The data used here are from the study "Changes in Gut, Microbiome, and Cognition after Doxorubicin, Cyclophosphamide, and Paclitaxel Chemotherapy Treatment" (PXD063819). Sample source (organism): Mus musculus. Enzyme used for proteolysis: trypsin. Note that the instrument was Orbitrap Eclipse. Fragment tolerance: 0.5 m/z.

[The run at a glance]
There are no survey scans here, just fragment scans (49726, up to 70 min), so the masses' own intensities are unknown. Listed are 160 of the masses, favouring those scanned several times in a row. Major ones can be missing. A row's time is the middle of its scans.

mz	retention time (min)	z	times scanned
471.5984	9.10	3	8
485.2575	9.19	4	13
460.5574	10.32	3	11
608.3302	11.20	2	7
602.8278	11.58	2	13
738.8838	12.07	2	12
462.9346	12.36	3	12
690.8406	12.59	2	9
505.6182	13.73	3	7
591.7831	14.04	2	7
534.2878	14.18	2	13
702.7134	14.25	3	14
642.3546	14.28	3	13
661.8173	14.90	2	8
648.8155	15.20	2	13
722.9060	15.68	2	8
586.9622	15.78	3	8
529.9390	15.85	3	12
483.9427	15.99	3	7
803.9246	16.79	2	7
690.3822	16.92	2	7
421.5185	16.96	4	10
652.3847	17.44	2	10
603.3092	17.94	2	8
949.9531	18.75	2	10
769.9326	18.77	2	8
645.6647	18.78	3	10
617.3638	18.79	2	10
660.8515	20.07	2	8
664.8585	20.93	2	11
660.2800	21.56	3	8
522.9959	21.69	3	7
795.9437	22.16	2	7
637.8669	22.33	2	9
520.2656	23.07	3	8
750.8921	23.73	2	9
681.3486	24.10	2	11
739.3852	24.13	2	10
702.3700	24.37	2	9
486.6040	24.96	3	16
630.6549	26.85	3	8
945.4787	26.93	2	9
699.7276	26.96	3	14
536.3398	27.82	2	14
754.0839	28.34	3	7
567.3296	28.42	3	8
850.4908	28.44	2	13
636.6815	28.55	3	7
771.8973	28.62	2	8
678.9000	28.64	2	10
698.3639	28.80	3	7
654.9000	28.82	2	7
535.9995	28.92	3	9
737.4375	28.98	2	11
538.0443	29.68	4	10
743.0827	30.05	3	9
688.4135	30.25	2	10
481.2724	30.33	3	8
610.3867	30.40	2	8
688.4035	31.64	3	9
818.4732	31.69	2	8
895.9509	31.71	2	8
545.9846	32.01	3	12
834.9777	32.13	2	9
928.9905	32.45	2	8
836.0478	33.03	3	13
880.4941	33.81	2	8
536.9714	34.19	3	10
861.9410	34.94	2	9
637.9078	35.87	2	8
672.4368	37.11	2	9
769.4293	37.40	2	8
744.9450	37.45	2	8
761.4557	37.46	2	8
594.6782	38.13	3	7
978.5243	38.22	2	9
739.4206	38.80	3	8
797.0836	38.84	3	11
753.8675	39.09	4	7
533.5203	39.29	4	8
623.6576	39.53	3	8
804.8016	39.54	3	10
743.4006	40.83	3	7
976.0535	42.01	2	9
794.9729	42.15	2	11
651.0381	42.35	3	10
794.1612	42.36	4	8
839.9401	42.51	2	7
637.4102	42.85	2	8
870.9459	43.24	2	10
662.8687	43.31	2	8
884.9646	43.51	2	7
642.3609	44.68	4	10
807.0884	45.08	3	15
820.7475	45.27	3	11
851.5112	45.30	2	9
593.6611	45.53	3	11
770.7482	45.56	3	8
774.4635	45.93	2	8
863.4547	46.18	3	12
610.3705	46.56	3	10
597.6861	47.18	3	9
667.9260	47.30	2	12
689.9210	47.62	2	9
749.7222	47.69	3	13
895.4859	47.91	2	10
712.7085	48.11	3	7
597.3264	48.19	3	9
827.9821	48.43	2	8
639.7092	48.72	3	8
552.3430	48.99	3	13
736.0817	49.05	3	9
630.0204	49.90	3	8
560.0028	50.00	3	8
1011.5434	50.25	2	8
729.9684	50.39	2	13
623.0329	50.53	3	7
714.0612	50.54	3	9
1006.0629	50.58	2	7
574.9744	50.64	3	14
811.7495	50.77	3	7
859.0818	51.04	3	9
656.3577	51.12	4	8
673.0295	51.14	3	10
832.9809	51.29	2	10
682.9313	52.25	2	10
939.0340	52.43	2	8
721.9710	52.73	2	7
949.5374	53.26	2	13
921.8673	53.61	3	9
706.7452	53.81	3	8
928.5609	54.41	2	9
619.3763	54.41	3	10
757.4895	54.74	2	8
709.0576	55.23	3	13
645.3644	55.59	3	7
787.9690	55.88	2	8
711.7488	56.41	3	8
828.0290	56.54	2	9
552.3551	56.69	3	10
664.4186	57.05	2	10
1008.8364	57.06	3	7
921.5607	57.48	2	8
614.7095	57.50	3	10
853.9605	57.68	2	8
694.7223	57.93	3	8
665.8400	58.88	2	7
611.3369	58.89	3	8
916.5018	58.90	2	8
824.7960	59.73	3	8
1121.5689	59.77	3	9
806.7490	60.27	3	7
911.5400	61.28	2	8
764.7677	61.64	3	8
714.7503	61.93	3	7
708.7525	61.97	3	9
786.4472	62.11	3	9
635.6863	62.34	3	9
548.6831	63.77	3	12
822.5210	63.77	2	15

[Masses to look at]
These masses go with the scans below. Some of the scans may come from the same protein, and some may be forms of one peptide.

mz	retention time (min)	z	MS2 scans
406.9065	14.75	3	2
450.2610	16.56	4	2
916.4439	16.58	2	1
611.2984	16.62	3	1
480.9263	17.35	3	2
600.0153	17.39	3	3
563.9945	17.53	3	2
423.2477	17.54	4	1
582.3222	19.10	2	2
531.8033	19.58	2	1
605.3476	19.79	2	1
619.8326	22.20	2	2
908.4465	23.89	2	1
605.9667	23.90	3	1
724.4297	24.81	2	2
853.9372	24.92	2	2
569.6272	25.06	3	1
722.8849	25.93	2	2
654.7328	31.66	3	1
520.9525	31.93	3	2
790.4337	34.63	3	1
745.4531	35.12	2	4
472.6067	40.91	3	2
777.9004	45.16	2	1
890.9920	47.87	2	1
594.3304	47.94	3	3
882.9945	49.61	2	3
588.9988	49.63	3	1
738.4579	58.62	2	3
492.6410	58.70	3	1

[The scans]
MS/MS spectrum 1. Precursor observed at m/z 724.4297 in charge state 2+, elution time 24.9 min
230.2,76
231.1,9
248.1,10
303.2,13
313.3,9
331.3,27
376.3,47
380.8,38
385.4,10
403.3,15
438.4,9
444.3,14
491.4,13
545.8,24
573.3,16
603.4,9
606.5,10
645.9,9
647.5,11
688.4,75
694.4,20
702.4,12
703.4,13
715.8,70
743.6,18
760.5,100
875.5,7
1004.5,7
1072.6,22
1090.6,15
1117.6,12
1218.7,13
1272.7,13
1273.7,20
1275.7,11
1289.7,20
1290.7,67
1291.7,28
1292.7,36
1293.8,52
Ion assignments: 376.3 = y1, 491.4 = y2, 647.5 = y3, 760.5 = y4, 380.8 = y4^2+, 875.5 = y5, 438.4 = y5^2+, 1004.5 = y6, 1117.6 = y7, 331.3 = b1, 444.3 = b2, 573.3 = b3, 688.4 = b4, 1072.6 = b7, 303.2 = a1, 715.8 = prec-H2O^2+
Candidates:
1. [+229.1629]-TIEDLRDK[+229.1629] - very high, 99%

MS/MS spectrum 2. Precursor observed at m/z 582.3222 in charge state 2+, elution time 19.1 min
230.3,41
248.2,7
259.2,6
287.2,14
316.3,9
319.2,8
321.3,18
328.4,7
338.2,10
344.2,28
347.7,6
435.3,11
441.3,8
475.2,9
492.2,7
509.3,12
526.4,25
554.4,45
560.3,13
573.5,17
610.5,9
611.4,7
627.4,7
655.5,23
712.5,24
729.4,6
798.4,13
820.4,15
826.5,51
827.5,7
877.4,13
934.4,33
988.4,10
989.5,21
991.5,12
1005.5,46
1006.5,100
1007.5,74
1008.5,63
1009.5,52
Ion assignments: 338.2 = y2, 509.3 = y4, 610.5 = y5, 820.4 = y7, 877.4 = y8, 287.2 = b1, 344.2 = b2, 441.3 = b3, 554.4 = b4, 655.5 = b5, 712.5 = b6, 826.5 = b7, 989.5 = b8, 321.3 = y2-NH3, 435.3 = y3-NH3, 492.2 = y4-NH3, 259.2 = a1, 316.3 = a2, 526.4 = a4, 627.4 = a5, 798.4 = a7, 573.5 = prec-H2O^2+, 827.5 = b7 iso1
Candidates:
1. [+229.1629]-GGPLTGNYR - very high, 99%

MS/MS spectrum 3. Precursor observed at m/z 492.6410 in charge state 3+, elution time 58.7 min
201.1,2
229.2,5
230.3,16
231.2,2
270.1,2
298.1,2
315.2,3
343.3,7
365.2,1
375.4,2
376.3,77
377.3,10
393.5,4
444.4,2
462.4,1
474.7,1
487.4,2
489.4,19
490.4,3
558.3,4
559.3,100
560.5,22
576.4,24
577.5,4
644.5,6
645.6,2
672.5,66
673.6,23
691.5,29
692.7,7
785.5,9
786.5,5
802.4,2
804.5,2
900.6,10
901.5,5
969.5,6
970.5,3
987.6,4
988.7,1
Ion assignments: 376.3 = y1, 489.4 = y2, 576.4 = y3, 691.5 = y4, 804.5 = y5, 343.3 = b1, 444.4 = b2, 559.3 = b3, 672.5 = b4, 785.5 = b5, 393.5 = b5^2+, 900.6 = b6, 987.6 = b7, 969.5 = b7-H2O, 315.2 = a1, 377.3 = y1 iso1, 490.4 = y2 iso1, 560.5 = b3 iso1, 577.5 = y3 iso1, 673.6 = b4 iso1, 901.5 = b6 iso1, 970.5 = b7-H2O iso1, 988.7 = b7 iso1
Candidates:
1. [+229.1629]-ITDILDSIK[+229.1629] - very high, 99%

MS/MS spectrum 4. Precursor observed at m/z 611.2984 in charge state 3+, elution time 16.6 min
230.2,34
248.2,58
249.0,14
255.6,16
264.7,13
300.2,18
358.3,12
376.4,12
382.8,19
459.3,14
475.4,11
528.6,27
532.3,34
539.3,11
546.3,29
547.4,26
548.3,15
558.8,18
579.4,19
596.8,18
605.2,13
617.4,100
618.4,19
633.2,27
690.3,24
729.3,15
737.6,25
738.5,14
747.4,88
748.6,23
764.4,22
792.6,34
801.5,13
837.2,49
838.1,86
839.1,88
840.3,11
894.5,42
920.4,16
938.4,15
Ion assignments: 475.4 = y5, 532.3 = y6, 633.2 = y7, 690.3 = y8, 747.4 = y9, 894.5 = y10, 358.3 = b1, 459.3 = b2, 230.2 = b2^2+, 546.3 = b3, 617.4 = b4, 764.4 = b5, 938.4 = b7, 920.4 = b7-H2O, 618.4 = b4 iso1, 748.6 = y9 iso1
Candidates:
1. [+229.1629]-QTSAM[+15.9949]SSFGGTGGGSVR - very high, 99%

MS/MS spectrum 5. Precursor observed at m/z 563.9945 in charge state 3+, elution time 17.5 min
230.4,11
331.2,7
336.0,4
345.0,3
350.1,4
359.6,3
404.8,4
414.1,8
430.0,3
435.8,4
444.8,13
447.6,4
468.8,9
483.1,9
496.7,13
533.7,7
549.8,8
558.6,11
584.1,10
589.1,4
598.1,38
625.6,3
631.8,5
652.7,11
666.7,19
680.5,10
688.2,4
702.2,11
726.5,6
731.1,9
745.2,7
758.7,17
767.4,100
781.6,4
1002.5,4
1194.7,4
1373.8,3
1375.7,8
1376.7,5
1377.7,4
Ion assignments: 625.6 = y5, 726.5 = y6, 1002.5 = y8, 680.5 = y9^2+, 331.2 = b1, 345.0 = b2^2+, 483.1 = b4^2+, 533.7 = b5^2+, 1194.7 = b6, 598.1 = b6^2+, 666.7 = b7^2+, 444.8 = b7^3+, 702.2 = b8^2+, 758.7 = b9^2+, 589.1 = b6-H2O^2+
Candidates:
1. [+229.1629]-TK[+229.1629]FETEHALR - very high, 99%

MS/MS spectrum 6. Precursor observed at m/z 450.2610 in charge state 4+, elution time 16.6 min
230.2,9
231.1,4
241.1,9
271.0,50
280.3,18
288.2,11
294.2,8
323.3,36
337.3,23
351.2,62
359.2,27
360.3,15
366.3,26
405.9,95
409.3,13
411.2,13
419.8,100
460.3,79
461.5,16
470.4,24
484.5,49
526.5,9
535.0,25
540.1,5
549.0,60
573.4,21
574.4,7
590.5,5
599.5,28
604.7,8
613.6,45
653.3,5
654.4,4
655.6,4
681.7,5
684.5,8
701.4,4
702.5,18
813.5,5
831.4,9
Ion assignments: 288.2 = y2, 359.2 = y3, 460.3 = y4, 573.4 = y5, 702.5 = y6, 831.4 = y7, 294.2 = b1^2+, 701.4 = b2, 351.2 = b2^2+, 419.8 = b3^2+, 484.5 = b4^2+, 549.0 = b5^2+, 613.6 = b6^2+, 409.3 = b6^3+, 813.5 = y7-H2O, 684.5 = b2-NH3, 461.5 = y4 iso1, 574.4 = y5 iso1
Candidates:
1. [+229.1629]-K[+229.1629]NHEEEITALR - very high, 99%

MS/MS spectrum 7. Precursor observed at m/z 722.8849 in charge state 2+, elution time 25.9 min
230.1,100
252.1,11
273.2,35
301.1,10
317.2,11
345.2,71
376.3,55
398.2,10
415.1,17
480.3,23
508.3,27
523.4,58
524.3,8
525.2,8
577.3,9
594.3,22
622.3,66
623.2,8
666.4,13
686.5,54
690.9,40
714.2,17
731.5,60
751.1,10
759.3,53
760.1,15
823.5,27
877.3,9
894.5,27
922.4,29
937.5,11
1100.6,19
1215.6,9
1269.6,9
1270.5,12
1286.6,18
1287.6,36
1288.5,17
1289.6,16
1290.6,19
Ion assignments: 376.3 = y1, 523.4 = y2, 686.5 = y3, 823.5 = y4, 937.5 = y5, 1100.6 = y6, 345.2 = b1, 508.3 = b2, 622.3 = b3, 759.3 = b4, 922.4 = b5, 317.2 = a1, 480.3 = a2, 594.3 = a3, 894.5 = a5, 714.2 = prec-H2O^2+, 524.3 = y2 iso1, 623.2 = b3 iso1
Candidates:
1. [+229.1629]-DYNHYFK[+229.1629] - very high, 99%

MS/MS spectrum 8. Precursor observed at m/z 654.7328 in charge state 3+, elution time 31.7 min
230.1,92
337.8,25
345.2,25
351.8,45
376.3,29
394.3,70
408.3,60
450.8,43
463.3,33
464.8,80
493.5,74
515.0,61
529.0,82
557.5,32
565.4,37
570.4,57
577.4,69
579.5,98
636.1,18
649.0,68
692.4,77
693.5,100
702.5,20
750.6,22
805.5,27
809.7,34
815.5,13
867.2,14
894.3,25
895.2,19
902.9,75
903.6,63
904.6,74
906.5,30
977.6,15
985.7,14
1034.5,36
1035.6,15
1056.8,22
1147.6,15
Ion assignments: 376.3 = y1, 463.3 = y2, 577.4 = y3, 692.4 = y4, 805.5 = y5, 906.5 = y6, 977.6 = y7, 1034.5 = y8, 1147.6 = y9, 809.7 = y11^2+, 345.2 = b1, 702.5 = b2, 351.8 = b2^2+, 815.5 = b3, 408.3 = b3^2+, 464.8 = b4^2+, 985.7 = b5, 493.5 = b5^2+, 1056.8 = b6, 529.0 = b6^2+, 579.5 = b7^2+, 636.1 = b8^2+, 693.5 = b9^2+, 750.6 = b10^2+, 649.0 = prec-H2O^3+, 1035.6 = y8 iso1
Candidates:
1. [+229.1629]-DK[+229.1629]ILGATIDNSK[+229.1629] - very high, 99%

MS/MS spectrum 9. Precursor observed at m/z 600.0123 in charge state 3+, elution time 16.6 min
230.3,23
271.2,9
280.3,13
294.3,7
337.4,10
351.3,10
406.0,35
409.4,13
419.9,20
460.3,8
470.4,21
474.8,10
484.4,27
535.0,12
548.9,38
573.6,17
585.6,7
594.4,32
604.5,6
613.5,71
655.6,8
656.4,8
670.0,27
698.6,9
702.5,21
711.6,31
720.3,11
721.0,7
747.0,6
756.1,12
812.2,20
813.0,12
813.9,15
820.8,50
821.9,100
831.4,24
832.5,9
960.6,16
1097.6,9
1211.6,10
Same neutral mass as scan 6, at another charge and at about the same time. Shared peaks include scan 6's b4^2+, b5^2+, b6^2+, b6^3+, y4, y5, y6 and y7.
Ion assignments: 460.3 = y4, 573.6 = y5, 702.5 = y6, 831.4 = y7, 960.6 = y8, 1097.6 = y9, 1211.6 = y10, 294.3 = b1^2+, 351.3 = b2^2+, 419.9 = b3^2+, 484.4 = b4^2+, 548.9 = b5^2+, 613.5 = b6^2+, 409.4 = b6^3+, 670.0 = b7^2+, 720.3 = b8^2+, 756.1 = b9^2+, 271.2 = y2-NH3, 604.5 = b6-H2O^2+, 711.6 = b8-H2O^2+, 747.0 = b9-H2O^2+, 594.4 = prec-H2O^3+, 832.5 = y7 iso1
Candidates:
1. [+229.1629]-K[+229.1629]NHEEEITALR - very high, 99%

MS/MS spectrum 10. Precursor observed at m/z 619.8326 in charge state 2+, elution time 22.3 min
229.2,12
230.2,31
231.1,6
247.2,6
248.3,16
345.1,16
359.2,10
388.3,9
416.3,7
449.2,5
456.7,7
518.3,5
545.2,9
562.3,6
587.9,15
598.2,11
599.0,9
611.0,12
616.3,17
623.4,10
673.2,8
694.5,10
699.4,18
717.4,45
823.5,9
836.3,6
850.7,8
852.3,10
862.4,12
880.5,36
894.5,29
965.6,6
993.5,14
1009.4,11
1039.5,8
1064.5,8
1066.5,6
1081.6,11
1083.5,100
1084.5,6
Ion assignments: 359.2 = y3, 623.4 = y5, 694.5 = y6, 823.5 = y7, 894.5 = y8, 345.1 = b1, 416.3 = b2, 545.2 = b3, 616.3 = b4, 717.4 = b5, 880.5 = b6, 993.5 = b7, 1064.5 = b8, 229.2 = y2-NH3, 699.4 = b5-H2O, 862.4 = b6-H2O, 388.3 = a2, 965.6 = a7, 611.0 = prec-H2O^2+
Candidates:
1. [+229.1629]-DAEATYLAR - very high, 99%

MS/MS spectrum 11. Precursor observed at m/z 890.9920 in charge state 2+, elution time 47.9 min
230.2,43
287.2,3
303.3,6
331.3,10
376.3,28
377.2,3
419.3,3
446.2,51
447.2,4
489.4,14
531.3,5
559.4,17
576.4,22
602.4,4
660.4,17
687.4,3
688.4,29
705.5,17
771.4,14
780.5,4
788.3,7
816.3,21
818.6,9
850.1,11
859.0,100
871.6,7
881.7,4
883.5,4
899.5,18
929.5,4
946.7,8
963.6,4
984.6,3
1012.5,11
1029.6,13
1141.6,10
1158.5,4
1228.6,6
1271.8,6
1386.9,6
Ion assignments: 376.3 = y1, 489.4 = y2, 576.4 = y3, 705.5 = y4, 818.6 = y5, 946.7 = y6, 331.3 = b1, 446.2 = b2, 559.4 = b3, 688.4 = b4, 963.6 = b6, 687.4 = y4-H2O, 303.3 = a1, 531.3 = a3, 660.4 = a4, 377.2 = y1 iso1, 447.2 = b2 iso1
Candidates:
1. [+229.1629]-TDLEM[+15.9949]QIESLK[+229.1629] - very high, 99%

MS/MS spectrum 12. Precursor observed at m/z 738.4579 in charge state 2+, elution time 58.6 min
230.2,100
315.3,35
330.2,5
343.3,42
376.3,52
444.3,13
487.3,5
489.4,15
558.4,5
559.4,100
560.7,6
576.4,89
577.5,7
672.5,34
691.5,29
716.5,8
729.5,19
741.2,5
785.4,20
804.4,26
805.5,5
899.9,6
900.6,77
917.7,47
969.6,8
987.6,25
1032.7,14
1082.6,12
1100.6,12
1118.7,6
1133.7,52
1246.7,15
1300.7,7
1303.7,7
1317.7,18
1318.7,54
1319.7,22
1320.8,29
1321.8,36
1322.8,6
Same neutral mass as scan 3, in a different charge state and at about the same time. Shared peaks include scan 3's b5, b6, b7, y1, y2, y3, y4 and y5.
Ion assignments: 376.3 = y1, 489.4 = y2, 576.4 = y3, 691.5 = y4, 804.4 = y5, 917.7 = y6, 1032.7 = y7, 1133.7 = y8, 343.3 = b1, 444.3 = b2, 559.4 = b3, 672.5 = b4, 785.4 = b5, 900.6 = b6, 987.6 = b7, 1100.6 = b8, 969.6 = b7-H2O, 1082.6 = b8-H2O, 315.3 = a1, 729.5 = prec-H2O^2+, 577.5 = y3 iso1, 805.5 = y5 iso1
Candidates:
1. [+229.1629]-ITDILDSIK[+229.1629] - very high, 99%

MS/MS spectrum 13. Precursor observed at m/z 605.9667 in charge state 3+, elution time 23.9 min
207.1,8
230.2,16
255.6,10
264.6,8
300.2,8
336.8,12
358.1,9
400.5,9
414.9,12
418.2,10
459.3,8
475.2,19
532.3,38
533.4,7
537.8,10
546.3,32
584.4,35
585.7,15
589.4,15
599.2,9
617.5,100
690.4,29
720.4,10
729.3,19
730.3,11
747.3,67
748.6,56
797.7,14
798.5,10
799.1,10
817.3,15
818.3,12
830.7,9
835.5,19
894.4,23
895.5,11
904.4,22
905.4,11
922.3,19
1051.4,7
Relative to scan 4, the neutral mass is about 16.00 Da lighter. Shared peaks include that scan's b2, b3, b4, y5, y6, y8, y9 and y10. Moved by the same mass: that scan's b7 to 922.3.
Ion assignments: 418.2 = y4, 475.2 = y5, 532.3 = y6, 690.4 = y8, 747.3 = y9, 894.4 = y10, 358.1 = b1, 459.3 = b2, 546.3 = b3, 617.5 = b4, 835.5 = b6, 922.3 = b7, 336.8 = y8-H2O^2+, 599.2 = b4-H2O, 817.3 = b6-H2O, 904.4 = b7-H2O, 720.4 = a5, 533.4 = y6 iso1, 895.5 = y10 iso1
Candidates:
1. [+229.1629]-QTSAMSSFGGTGGGSVR - very high, 99%

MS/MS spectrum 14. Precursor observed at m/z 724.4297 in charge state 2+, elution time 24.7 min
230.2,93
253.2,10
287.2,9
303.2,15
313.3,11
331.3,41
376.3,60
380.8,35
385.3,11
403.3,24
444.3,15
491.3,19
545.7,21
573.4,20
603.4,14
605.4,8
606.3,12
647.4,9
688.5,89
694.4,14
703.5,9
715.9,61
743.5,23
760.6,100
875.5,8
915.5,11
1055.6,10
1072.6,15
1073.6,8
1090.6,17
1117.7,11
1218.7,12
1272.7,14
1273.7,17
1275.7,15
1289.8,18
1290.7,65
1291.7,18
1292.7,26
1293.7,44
The same precursor as scan 1 and at about the same time. Shared peaks include that scan's b7, y1, y2, y3, y4, y4^2+, y5 and y7.
Ion assignments: 376.3 = y1, 491.3 = y2, 647.4 = y3, 760.6 = y4, 380.8 = y4^2+, 875.5 = y5, 1117.7 = y7, 331.3 = b1, 444.3 = b2, 573.4 = b3, 688.5 = b4, 1072.6 = b7, 743.5 = y4-NH3, 1055.6 = b7-NH3, 303.2 = a1, 715.9 = prec-H2O^2+, 1073.6 = b7 iso1
Candidates:
1. [+229.1629]-TIEDLRDK[+229.1629] - very high, 99%

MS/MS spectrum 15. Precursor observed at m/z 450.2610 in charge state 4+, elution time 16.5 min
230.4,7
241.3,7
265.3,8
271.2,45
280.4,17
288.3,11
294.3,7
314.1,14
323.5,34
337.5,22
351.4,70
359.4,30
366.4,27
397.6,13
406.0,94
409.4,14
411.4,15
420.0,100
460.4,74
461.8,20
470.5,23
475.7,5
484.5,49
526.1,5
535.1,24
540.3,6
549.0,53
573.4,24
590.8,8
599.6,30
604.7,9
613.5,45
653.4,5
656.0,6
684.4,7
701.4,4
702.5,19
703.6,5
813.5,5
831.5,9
Same precursor as scan 6 and at about the same time. The peaks in common include scan 6's b6^2+, b6^3+, y2, y3, y4, y5, y6 and y7.
Ion assignments: 288.3 = y2, 359.4 = y3, 460.4 = y4, 573.4 = y5, 702.5 = y6, 831.5 = y7, 294.3 = b1^2+, 701.4 = b2, 351.4 = b2^2+, 420.0 = b3^2+, 484.5 = b4^2+, 549.0 = b5^2+, 613.5 = b6^2+, 409.4 = b6^3+, 271.2 = y2-NH3, 813.5 = y7-H2O, 703.6 = y6 iso1
Candidates:
1. [+229.1629]-K[+229.1629]NHEEEITALR - very high, 99%

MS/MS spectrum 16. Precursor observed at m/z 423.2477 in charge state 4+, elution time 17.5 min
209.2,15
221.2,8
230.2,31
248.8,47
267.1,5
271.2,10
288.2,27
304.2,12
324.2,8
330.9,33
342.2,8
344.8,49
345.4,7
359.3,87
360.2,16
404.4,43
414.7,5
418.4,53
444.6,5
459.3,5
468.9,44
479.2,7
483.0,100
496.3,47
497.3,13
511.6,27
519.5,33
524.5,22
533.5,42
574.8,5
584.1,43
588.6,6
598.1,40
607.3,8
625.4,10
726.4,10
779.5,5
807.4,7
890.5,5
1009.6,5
The same neutral mass as scan 5, in a different charge state and at about the same time. The peaks in common include scan 5's b2^2+, b4^2+, b5^2+, b6^2+, b7^3+, y5 and y6.
Ion assignments: 288.2 = y2, 359.3 = y3, 496.3 = y4, 248.8 = y4^2+, 625.4 = y5, 209.2 = y5^3+, 726.4 = y6, 344.8 = b2^2+, 418.4 = b3^2+, 483.0 = b4^2+, 533.5 = b5^2+, 598.1 = b6^2+, 444.6 = b7^3+, 271.2 = y2-NH3, 342.2 = y3-NH3, 479.2 = y4-NH3, 607.3 = y5-H2O, 304.2 = y5-H2O^2+, 524.5 = b5-H2O^2+, 360.2 = y3 iso1, 497.3 = y4 iso1
Candidates:
1. [+229.1629]-TK[+229.1629]FETEHALR - very high, 99%

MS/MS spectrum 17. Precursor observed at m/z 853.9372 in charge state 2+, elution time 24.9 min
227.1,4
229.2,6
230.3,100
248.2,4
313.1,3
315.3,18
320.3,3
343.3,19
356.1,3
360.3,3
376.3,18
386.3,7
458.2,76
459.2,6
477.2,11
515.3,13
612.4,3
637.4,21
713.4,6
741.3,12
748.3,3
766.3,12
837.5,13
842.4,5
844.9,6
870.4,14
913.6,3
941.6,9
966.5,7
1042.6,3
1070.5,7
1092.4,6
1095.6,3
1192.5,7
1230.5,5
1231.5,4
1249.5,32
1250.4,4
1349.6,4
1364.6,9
Ion assignments: 376.3 = y1, 477.2 = y2, 637.4 = y3, 766.3 = y4, 837.5 = y5, 966.5 = y6, 1095.6 = y7, 1192.5 = y8, 1249.5 = y9, 1364.6 = y10, 343.3 = b1, 458.2 = b2, 515.3 = b3, 612.4 = b4, 741.3 = b5, 870.4 = b6, 941.6 = b7, 1070.5 = b8, 1230.5 = b9, 748.3 = y4-H2O, 315.3 = a1, 713.4 = a5, 842.4 = a6, 1042.6 = a8, 844.9 = prec-H2O^2+, 1250.4 = y9 iso1
Candidates:
1. [+229.1629]-LDGPEEAEC[+57.0215]TK[+229.1629] - very high, 99%

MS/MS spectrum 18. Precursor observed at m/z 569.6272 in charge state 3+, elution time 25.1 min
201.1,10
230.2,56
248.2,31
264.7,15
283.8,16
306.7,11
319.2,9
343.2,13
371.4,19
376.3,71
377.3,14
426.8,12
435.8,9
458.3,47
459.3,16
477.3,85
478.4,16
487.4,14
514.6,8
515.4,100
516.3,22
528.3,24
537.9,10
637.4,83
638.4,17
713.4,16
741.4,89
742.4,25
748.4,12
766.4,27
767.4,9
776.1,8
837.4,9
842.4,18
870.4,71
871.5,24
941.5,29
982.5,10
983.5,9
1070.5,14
Same neutral mass as scan 17, in a different charge state and at about the same time. Recurring here: that scan's b6, b7, b8, y1, y2, y3, y4 and y5.
Ion assignments: 376.3 = y1, 477.3 = y2, 637.4 = y3, 319.2 = y3^2+, 766.4 = y4, 837.4 = y5, 343.2 = b1, 458.3 = b2, 515.4 = b3, 741.4 = b5, 371.4 = b5^2+, 870.4 = b6, 435.8 = b6^2+, 941.5 = b7, 1070.5 = b8, 748.4 = y4-H2O, 426.8 = b6-H2O^2+, 487.4 = a3, 377.3 = y1 iso1, 459.3 = b2 iso1, 478.4 = y2 iso1, 516.3 = b3 iso1, 638.4 = y3 iso1, 742.4 = b5 iso1, 767.4 = y4 iso1, 871.5 = b6 iso1
Candidates:
1. [+229.1629]-LDGPEEAEC[+57.0215]TK[+229.1629] - very high, 99%

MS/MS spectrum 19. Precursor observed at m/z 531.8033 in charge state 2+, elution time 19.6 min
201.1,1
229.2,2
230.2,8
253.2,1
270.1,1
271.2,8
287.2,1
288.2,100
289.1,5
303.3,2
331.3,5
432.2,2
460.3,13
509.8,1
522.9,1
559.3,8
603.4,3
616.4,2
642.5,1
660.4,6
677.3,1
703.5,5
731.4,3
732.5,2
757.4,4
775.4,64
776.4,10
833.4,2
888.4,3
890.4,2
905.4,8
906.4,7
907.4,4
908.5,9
Ion assignments: 288.2 = y2, 603.4 = y5, 331.3 = b1, 460.3 = b2, 559.3 = b3, 660.4 = b4, 775.4 = b5, 888.4 = b6, 271.2 = y2-NH3, 757.4 = b5-H2O, 303.3 = a1, 432.2 = a2, 776.4 = b5 iso1
Candidates:
1. [+229.1629]-TEVTDLR - very high, 99%

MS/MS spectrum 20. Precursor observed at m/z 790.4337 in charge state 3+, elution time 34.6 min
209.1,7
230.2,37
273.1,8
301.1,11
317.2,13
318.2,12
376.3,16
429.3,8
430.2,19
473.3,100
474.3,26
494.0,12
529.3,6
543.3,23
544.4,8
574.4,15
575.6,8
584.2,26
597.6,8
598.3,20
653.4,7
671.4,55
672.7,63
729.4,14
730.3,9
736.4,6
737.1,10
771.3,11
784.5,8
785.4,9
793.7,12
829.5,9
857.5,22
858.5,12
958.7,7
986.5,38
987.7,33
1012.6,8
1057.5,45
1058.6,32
Ion assignments: 376.3 = y1, 473.3 = y2, 574.4 = y3, 671.4 = y4, 784.5 = y5, 1012.6 = y7, 317.2 = b1, 430.2 = b2, 543.3 = b3, 729.4 = b5, 857.5 = b6, 429.3 = b6^2+, 986.5 = b7, 494.0 = b7^2+, 1057.5 = b8, 529.3 = b8^2+, 736.4 = b11^2+, 793.7 = b12^2+, 653.4 = y4-H2O, 829.5 = a6, 474.3 = y2 iso1, 544.4 = b3 iso1, 858.5 = b6 iso1, 1058.6 = b8 iso1
Candidates:
1. [+229.1629]-SLLEGQEAHYNNLPTPK[+229.1629] - very high, 99%

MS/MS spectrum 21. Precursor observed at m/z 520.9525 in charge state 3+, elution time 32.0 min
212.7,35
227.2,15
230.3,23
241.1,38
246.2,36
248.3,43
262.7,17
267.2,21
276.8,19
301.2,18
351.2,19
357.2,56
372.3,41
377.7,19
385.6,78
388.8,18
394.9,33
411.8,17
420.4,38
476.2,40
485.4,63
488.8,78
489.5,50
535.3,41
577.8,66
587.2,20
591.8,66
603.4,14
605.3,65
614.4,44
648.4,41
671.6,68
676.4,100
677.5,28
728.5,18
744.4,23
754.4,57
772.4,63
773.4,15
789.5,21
Ion assignments: 246.2 = y2, 476.2 = y4, 605.3 = y5, 676.4 = y6, 789.5 = y7, 301.2 = b1, 372.3 = b2, 485.4 = b3, 614.4 = b4, 772.4 = b6, 377.7 = b6-H2O^2+, 677.5 = y6 iso1, 773.4 = b6 iso1
Candidates:
1. [+229.1629]-AALEGTLAETEAR - very high, 99%

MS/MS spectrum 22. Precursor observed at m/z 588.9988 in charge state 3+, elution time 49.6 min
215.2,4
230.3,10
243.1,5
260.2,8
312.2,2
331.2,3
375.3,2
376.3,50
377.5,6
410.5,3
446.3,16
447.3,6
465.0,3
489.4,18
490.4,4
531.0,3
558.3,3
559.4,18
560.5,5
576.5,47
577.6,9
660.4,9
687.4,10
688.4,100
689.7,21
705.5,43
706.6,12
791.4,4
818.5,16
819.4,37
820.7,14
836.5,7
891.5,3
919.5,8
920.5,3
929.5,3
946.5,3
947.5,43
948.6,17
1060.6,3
Relative to scan 11, the neutral mass is about 15.99 Da lighter. The peaks in common include scan 11's b3, b4, y1, y2, y3, y4, y5 and y6. Moved by the same mass: scan 11's b6 to 947.5.
Ion assignments: 376.3 = y1, 489.4 = y2, 576.5 = y3, 705.5 = y4, 818.5 = y5, 946.5 = y6, 331.2 = b1, 446.3 = b2, 559.4 = b3, 688.4 = b4, 819.4 = b5, 947.5 = b6, 1060.6 = b7, 687.4 = y4-H2O, 660.4 = y9^2+ or a4, 377.5 = y1 iso1, 447.3 = b2 iso1, 490.4 = y2 iso1, 560.5 = b3 iso1, 577.6 = y3 iso1, 706.6 = y4 iso1, 948.6 = b6 iso1
Candidates:
1. [+229.1629]-TDLEMQIESLK[+229.1629] - very high, 99%

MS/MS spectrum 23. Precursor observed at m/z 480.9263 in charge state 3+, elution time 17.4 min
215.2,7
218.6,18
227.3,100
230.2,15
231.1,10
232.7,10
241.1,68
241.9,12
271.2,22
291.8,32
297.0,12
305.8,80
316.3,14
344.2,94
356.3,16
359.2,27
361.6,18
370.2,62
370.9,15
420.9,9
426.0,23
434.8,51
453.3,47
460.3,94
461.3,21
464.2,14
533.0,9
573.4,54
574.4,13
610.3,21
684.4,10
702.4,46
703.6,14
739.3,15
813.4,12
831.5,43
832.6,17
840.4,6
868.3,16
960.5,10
Relative to scan 6, this peptide measures about 357.26 Da lighter. The peaks in common include that scan's y3, y4, y5, y6 and y7. Moved by the same mass, divided by the ion's charge: scan 6's b2 to 344.2 (b1 here), b3^2+ to 241.1 (b2^2+ here), b4^2+ to 305.8 (b3^2+ here), b5^2+ to 370.2 (b4^2+ here), b6^2+ to 434.8 (b5^2+ here).
Ion assignments: 359.2 = y3, 460.3 = y4, 573.4 = y5, 702.4 = y6, 831.5 = y7, 960.5 = y8, 344.2 = b1, 241.1 = b2^2+, 610.3 = b3, 305.8 = b3^2+, 739.3 = b4, 370.2 = b4^2+, 868.3 = b5, 434.8 = b5^2+, 271.2 = y2-NH3, 684.4 = y6-H2O, 464.2 = b2-NH3, 533.0 = b7-H2O^2+, 316.3 = a1, 453.3 = a2, 840.4 = a5, 461.3 = y4 iso1, 574.4 = y5 iso1, 832.6 = y7 iso1
Candidates:
1. [+229.1629]-NHEEEITALR - very high, 99%

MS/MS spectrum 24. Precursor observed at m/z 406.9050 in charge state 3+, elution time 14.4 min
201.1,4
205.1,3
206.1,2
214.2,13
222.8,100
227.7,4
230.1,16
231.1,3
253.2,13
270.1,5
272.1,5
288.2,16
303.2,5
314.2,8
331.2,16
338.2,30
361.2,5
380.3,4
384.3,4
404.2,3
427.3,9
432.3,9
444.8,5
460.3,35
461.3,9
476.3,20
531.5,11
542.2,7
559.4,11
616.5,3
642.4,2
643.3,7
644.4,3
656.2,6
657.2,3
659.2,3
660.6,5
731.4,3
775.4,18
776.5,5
Ion assignments: 222.8 = y3^2+, 380.3 = y6^2+, 460.3 = b2, 775.4 = b5, 314.2 = y2-NH3, 427.3 = y3-NH3, 303.2 = a1, 432.3 = a2, 531.5 = a3, 331.2 = y2 or b1, 559.4 = y4 or b3, 461.3 = b2 iso1, 776.5 = b5 iso1
Candidates:
1. [+229.1629]-TEVTDLRR - very high, 98%

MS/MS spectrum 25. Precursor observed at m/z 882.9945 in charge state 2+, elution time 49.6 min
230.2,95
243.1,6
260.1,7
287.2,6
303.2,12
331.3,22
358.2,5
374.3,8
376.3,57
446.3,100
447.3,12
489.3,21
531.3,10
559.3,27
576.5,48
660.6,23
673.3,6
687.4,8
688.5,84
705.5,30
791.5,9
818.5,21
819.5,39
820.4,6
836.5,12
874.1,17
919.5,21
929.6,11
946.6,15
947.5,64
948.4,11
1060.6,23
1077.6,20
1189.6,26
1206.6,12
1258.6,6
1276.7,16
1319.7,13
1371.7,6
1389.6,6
The same neutral mass as scan 22, in a different charge state and at about the same time. The peaks in common include that scan's b6, b7, y1, y2, y3, y4, y5 and y6.
Ion assignments: 376.3 = y1, 489.3 = y2, 576.5 = y3, 705.5 = y4, 818.5 = y5, 946.6 = y6, 1077.6 = y7, 1206.6 = y8, 1319.7 = y9, 660.6 = y9^2+, 331.3 = b1, 446.3 = b2, 559.3 = b3, 688.5 = b4, 819.5 = b5, 947.5 = b6, 1060.6 = b7, 1189.6 = b8, 1276.7 = b9, 1389.6 = b10, 358.2 = y1-H2O, 687.4 = y4-H2O, 929.6 = y6-NH3, 1258.6 = b9-H2O, 1371.7 = b10-H2O, 303.2 = a1, 531.3 = a3, 791.5 = a5, 874.1 = prec-H2O^2+, 447.3 = b2 iso1, 820.4 = b5 iso1, 948.4 = b6 iso1
Candidates:
1. [+229.1629]-TDLEMQIESLK[+229.1629] - very high, 99%

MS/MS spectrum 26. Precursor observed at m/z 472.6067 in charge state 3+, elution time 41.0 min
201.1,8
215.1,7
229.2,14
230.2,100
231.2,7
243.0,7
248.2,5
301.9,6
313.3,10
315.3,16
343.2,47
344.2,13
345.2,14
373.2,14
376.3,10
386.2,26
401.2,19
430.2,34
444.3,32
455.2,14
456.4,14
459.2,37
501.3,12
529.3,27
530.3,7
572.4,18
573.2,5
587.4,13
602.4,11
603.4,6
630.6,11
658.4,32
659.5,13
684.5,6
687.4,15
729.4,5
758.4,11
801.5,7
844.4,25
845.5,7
Ion assignments: 345.2 = y3, 459.2 = y4, 230.2 = y4^2+, 572.4 = y5, 687.4 = y6, 758.4 = y7, 444.3 = y8^2+, 343.2 = b1, 430.2 = b2, 529.3 = b3, 658.4 = b4, 729.4 = b5, 844.4 = b6, 315.3 = a1, 501.3 = a3, 530.3 = b3 iso1, 573.2 = y5 iso1, 659.5 = b4 iso1, 845.5 = b6 iso1
Candidates:
1. [+229.1629]-LSVEADINGLR - very high, 99%

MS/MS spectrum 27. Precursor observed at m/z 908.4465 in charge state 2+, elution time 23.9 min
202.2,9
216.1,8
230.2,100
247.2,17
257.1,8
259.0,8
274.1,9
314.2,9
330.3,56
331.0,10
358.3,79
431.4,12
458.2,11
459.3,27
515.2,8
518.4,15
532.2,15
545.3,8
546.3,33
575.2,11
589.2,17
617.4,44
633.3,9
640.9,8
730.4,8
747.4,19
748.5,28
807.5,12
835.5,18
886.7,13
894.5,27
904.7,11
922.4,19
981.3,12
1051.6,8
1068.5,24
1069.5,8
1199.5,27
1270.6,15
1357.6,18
The same neutral mass as scan 13, in a different charge state and at about the same time. Recurring here: that scan's b2, b3, b4, b6, b7, y6, y9 and y10.
Ion assignments: 274.1 = y2, 532.2 = y6, 633.3 = y7, 747.4 = y9, 894.5 = y10, 1068.5 = y12, 1199.5 = y13, 1270.6 = y14, 1357.6 = y15, 358.3 = b1, 459.3 = b2, 546.3 = b3, 617.4 = b4, 748.5 = b5, 835.5 = b6, 922.4 = b7, 257.1 = y2-NH3, 458.2 = y5-NH3, 515.2 = y6-NH3, 1051.6 = b8-H2O, 330.3 = a1, 518.4 = a3, 807.5 = a6
Candidates:
1. [+229.1629]-QTSAMSSFGGTGGGSVR - very high, 99%

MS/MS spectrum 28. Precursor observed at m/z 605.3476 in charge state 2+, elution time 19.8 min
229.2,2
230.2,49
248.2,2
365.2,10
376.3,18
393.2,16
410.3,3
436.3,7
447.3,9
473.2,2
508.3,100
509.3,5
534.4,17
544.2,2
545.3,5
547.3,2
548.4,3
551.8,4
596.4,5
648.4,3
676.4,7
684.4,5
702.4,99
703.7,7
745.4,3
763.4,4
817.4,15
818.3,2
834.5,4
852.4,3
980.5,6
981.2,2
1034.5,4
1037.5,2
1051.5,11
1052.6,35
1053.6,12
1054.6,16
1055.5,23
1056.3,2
Ion assignments: 376.3 = y1, 447.3 = y2, 534.4 = y3, 702.4 = y5, 817.4 = y6, 393.2 = b1, 508.3 = b2, 676.4 = b4, 763.4 = b5, 834.5 = b6, 684.4 = y5-H2O, 745.4 = b5-H2O, 365.2 = a1, 648.4 = a4, 596.4 = prec-H2O^2+, 509.3 = b2 iso1, 818.3 = y6 iso1
Candidates:
1. [+229.1629]-YDPASAK[+229.1629] - very high, 99%

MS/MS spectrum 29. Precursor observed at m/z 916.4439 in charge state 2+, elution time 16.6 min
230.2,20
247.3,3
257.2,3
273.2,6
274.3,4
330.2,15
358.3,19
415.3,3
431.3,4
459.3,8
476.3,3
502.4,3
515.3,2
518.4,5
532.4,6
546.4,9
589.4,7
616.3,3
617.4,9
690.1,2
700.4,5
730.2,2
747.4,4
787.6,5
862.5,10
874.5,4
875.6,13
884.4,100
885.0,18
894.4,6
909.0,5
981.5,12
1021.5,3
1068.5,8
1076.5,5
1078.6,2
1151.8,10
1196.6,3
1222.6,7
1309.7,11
Same neutral mass as scan 4, in a different charge state and at about the same time. Shared peaks include that scan's b1, b2, b3, b4, y6 and y10.
Ion assignments: 274.3 = y2, 532.4 = y6, 894.4 = y10, 981.5 = y11, 1068.5 = y12, 358.3 = b1, 459.3 = b2, 546.4 = b3, 617.4 = b4, 257.2 = y2-NH3, 515.3 = y6-NH3, 616.3 = y7-NH3, 330.2 = a1, 431.3 = a2, 518.4 = a3, 589.4 = a4
Candidates:
1. [+229.1629]-QTSAM[+15.9949]SSFGGTGGGSVR - very high, 99%

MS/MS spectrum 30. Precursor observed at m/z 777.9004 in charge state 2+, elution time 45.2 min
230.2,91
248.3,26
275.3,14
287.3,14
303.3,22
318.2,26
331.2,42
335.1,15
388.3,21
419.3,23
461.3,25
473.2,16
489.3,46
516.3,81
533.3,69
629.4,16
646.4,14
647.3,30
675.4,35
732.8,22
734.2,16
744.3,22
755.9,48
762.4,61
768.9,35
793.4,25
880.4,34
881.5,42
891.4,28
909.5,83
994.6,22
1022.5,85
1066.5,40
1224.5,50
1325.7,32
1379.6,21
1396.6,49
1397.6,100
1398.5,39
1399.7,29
Ion assignments: 335.1 = y2, 533.3 = y4, 646.4 = y5, 793.4 = y6, 880.4 = y7, 1066.5 = y8, 1224.5 = y10, 331.2 = b1, 388.3 = b2, 489.3 = b3, 675.4 = b4, 762.4 = b5, 909.5 = b6, 1022.5 = b7, 744.3 = b5-H2O, 891.4 = b6-H2O, 303.3 = a1, 461.3 = a3, 647.3 = a4, 768.9 = prec-H2O^2+
Candidates:
1. [+229.1629]-TGTWSFLPTC[+57.0215]R - very high, 99%

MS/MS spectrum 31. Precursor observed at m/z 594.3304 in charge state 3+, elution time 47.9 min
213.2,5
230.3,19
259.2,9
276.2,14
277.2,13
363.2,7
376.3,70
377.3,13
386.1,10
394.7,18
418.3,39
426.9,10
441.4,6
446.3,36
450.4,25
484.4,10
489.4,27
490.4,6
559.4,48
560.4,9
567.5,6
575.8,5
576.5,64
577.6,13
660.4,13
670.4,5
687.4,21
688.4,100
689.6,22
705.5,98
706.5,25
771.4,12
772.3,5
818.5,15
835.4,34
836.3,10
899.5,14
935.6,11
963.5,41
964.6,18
Same neutral mass as scan 11, at another charge and at about the same time. Shared peaks include that scan's b3, b4, b6, y1, y2, y3, y4 and y5.
Ion assignments: 376.3 = y1, 489.4 = y2, 576.5 = y3, 705.5 = y4, 818.5 = y5, 446.3 = b2, 559.4 = b3, 688.4 = b4, 835.4 = b5, 963.5 = b6, 687.4 = y4-H2O, 670.4 = b4-H2O, 660.4 = a4, 418.3 = b5^2+ or a2, 377.3 = y1 iso1, 490.4 = y2 iso1, 560.4 = b3 iso1, 577.6 = y3 iso1, 689.6 = b4 iso1, 706.5 = y4 iso1, 836.3 = b5 iso1, 964.6 = b6 iso1
Candidates:
1. [+229.1629]-TDLEM[+15.9949]QIESLK[+229.1629] - very high, 99%

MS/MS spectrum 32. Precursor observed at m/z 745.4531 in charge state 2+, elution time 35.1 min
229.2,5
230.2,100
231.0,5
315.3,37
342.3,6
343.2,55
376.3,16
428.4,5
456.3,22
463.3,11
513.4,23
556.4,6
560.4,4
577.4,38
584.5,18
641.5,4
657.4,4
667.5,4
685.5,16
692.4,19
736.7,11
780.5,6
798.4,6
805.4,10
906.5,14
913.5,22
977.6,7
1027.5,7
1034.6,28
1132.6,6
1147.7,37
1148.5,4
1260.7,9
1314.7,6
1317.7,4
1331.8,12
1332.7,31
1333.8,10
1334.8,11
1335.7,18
Against scan 8, the neutral mass is about 472.28 Da lighter. Shared peaks include that scan's y2, y3, y4, y5, y6, y7, y8 and y9. Moved by the same mass: that scan's b3 to 343.2 (b1 here), b5 to 513.4 (b3 here), b6 to 584.5 (b4 here).
Ion assignments: 376.3 = y1, 463.3 = y2, 577.4 = y3, 692.4 = y4, 805.4 = y5, 906.5 = y6, 977.6 = y7, 1034.6 = y8, 1147.7 = y9, 343.2 = b1, 456.3 = b2, 513.4 = b3, 584.5 = b4, 685.5 = b5, 798.4 = b6, 913.5 = b7, 1027.5 = b8, 560.4 = y3-NH3, 667.5 = b5-H2O, 780.5 = b6-H2O, 315.3 = a1, 428.4 = a2, 556.4 = a4, 657.4 = a5, 736.7 = prec-H2O^2+, 1148.5 = y9 iso1
Candidates:
1. [+229.1629]-ILGATIDNSK[+229.1629] - very high, 99%

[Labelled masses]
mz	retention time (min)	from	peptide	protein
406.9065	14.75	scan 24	[+229.1629]-TEVTDLRR	Krt19 (or a close relative)
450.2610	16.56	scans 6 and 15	[+229.1629]-K[+229.1629]NHEEEITALR	Krt19 (or a close relative)
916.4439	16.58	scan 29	[+229.1629]-QTSAM[+15.9949]SSFGGTGGGSVR	Krt19 (or a close relative)
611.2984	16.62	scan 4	[+229.1629]-QTSAM[+15.9949]SSFGGTGGGSVR	Krt19 (or a close relative)
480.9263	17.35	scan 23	[+229.1629]-NHEEEITALR	Krt19 (or a close relative)
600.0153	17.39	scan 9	[+229.1629]-K[+229.1629]NHEEEITALR	Krt19 (or a close relative)
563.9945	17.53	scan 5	[+229.1629]-TK[+229.1629]FETEHALR	Krt19 (or a close relative)
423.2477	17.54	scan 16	[+229.1629]-TK[+229.1629]FETEHALR	Krt19 (or a close relative)
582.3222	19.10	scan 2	[+229.1629]-GGPLTGNYR	Ca13
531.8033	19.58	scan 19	[+229.1629]-TEVTDLR	Krt19 (or a close relative)
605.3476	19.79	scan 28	[+229.1629]-YDPASAK[+229.1629]	Ca13
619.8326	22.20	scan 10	[+229.1629]-DAEATYLAR	Krt19 (or a close relative)
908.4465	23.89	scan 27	[+229.1629]-QTSAMSSFGGTGGGSVR	Krt19 (or a close relative)
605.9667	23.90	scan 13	[+229.1629]-QTSAMSSFGGTGGGSVR	Krt19 (or a close relative)
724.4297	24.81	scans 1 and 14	[+229.1629]-TIEDLRDK[+229.1629]	Krt19 (or a close relative)
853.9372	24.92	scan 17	[+229.1629]-LDGPEEAEC[+57.0215]TK[+229.1629]	Apoh
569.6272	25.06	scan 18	[+229.1629]-LDGPEEAEC[+57.0215]TK[+229.1629]	Apoh
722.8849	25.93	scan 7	[+229.1629]-DYNHYFK[+229.1629]	Krt19 (or a close relative)
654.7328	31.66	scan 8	[+229.1629]-DK[+229.1629]ILGATIDNSK[+229.1629]	Krt19 (or a close relative)
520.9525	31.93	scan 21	[+229.1629]-AALEGTLAETEAR	Krt19 (or a close relative)
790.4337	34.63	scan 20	[+229.1629]-SLLEGQEAHYNNLPTPK[+229.1629]	Krt19 (or a close relative)
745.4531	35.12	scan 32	[+229.1629]-ILGATIDNSK[+229.1629]	Krt19 (or a close relative)
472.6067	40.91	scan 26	[+229.1629]-LSVEADINGLR	Krt19 (or a close relative)
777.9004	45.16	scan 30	[+229.1629]-TGTWSFLPTC[+57.0215]R	Apoh
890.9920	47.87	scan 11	[+229.1629]-TDLEM[+15.9949]QIESLK[+229.1629]	Krt19 (or a close relative)
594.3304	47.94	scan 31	[+229.1629]-TDLEM[+15.9949]QIESLK[+229.1629]	Krt19 (or a close relative)
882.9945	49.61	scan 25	[+229.1629]-TDLEMQIESLK[+229.1629]	Krt19 (or a close relative)
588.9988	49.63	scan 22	[+229.1629]-TDLEMQIESLK[+229.1629]	Krt19 (or a close relative)
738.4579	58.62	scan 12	[+229.1629]-ITDILDSIK[+229.1629]	Ca13
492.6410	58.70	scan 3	[+229.1629]-ITDILDSIK[+229.1629]	Ca13

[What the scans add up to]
- Scans 1, 4, 5, 6, 7, 8, 9, 10, 11, 13, 14, 15, 16, 19, 20, 21, 22, 23, 24, 25, 26, 27, 29, 31 and 32: 15 peptides of Keratin, type I cytoskeletal 19 (Krt19, P19001). These scans cover residues 8-24, 129-153, 170-190, 201-211, 219-229, 269-277, 297-304, 321-333 and 385-401 of its 403 residues.
- Scans 2, 3, 12 and 28: 3 peptides of Carbonic anhydrase 13 (Ca13, Q9D6N1). These scans cover residues 52-58, 82-90 and 161-169 of its 262 residues.
- Scans 17, 18 and 30: 2 peptides of Beta-2-glycoprotein 1 (Apoh, Q01339). These scans cover residues 240-261 of its 345 residues.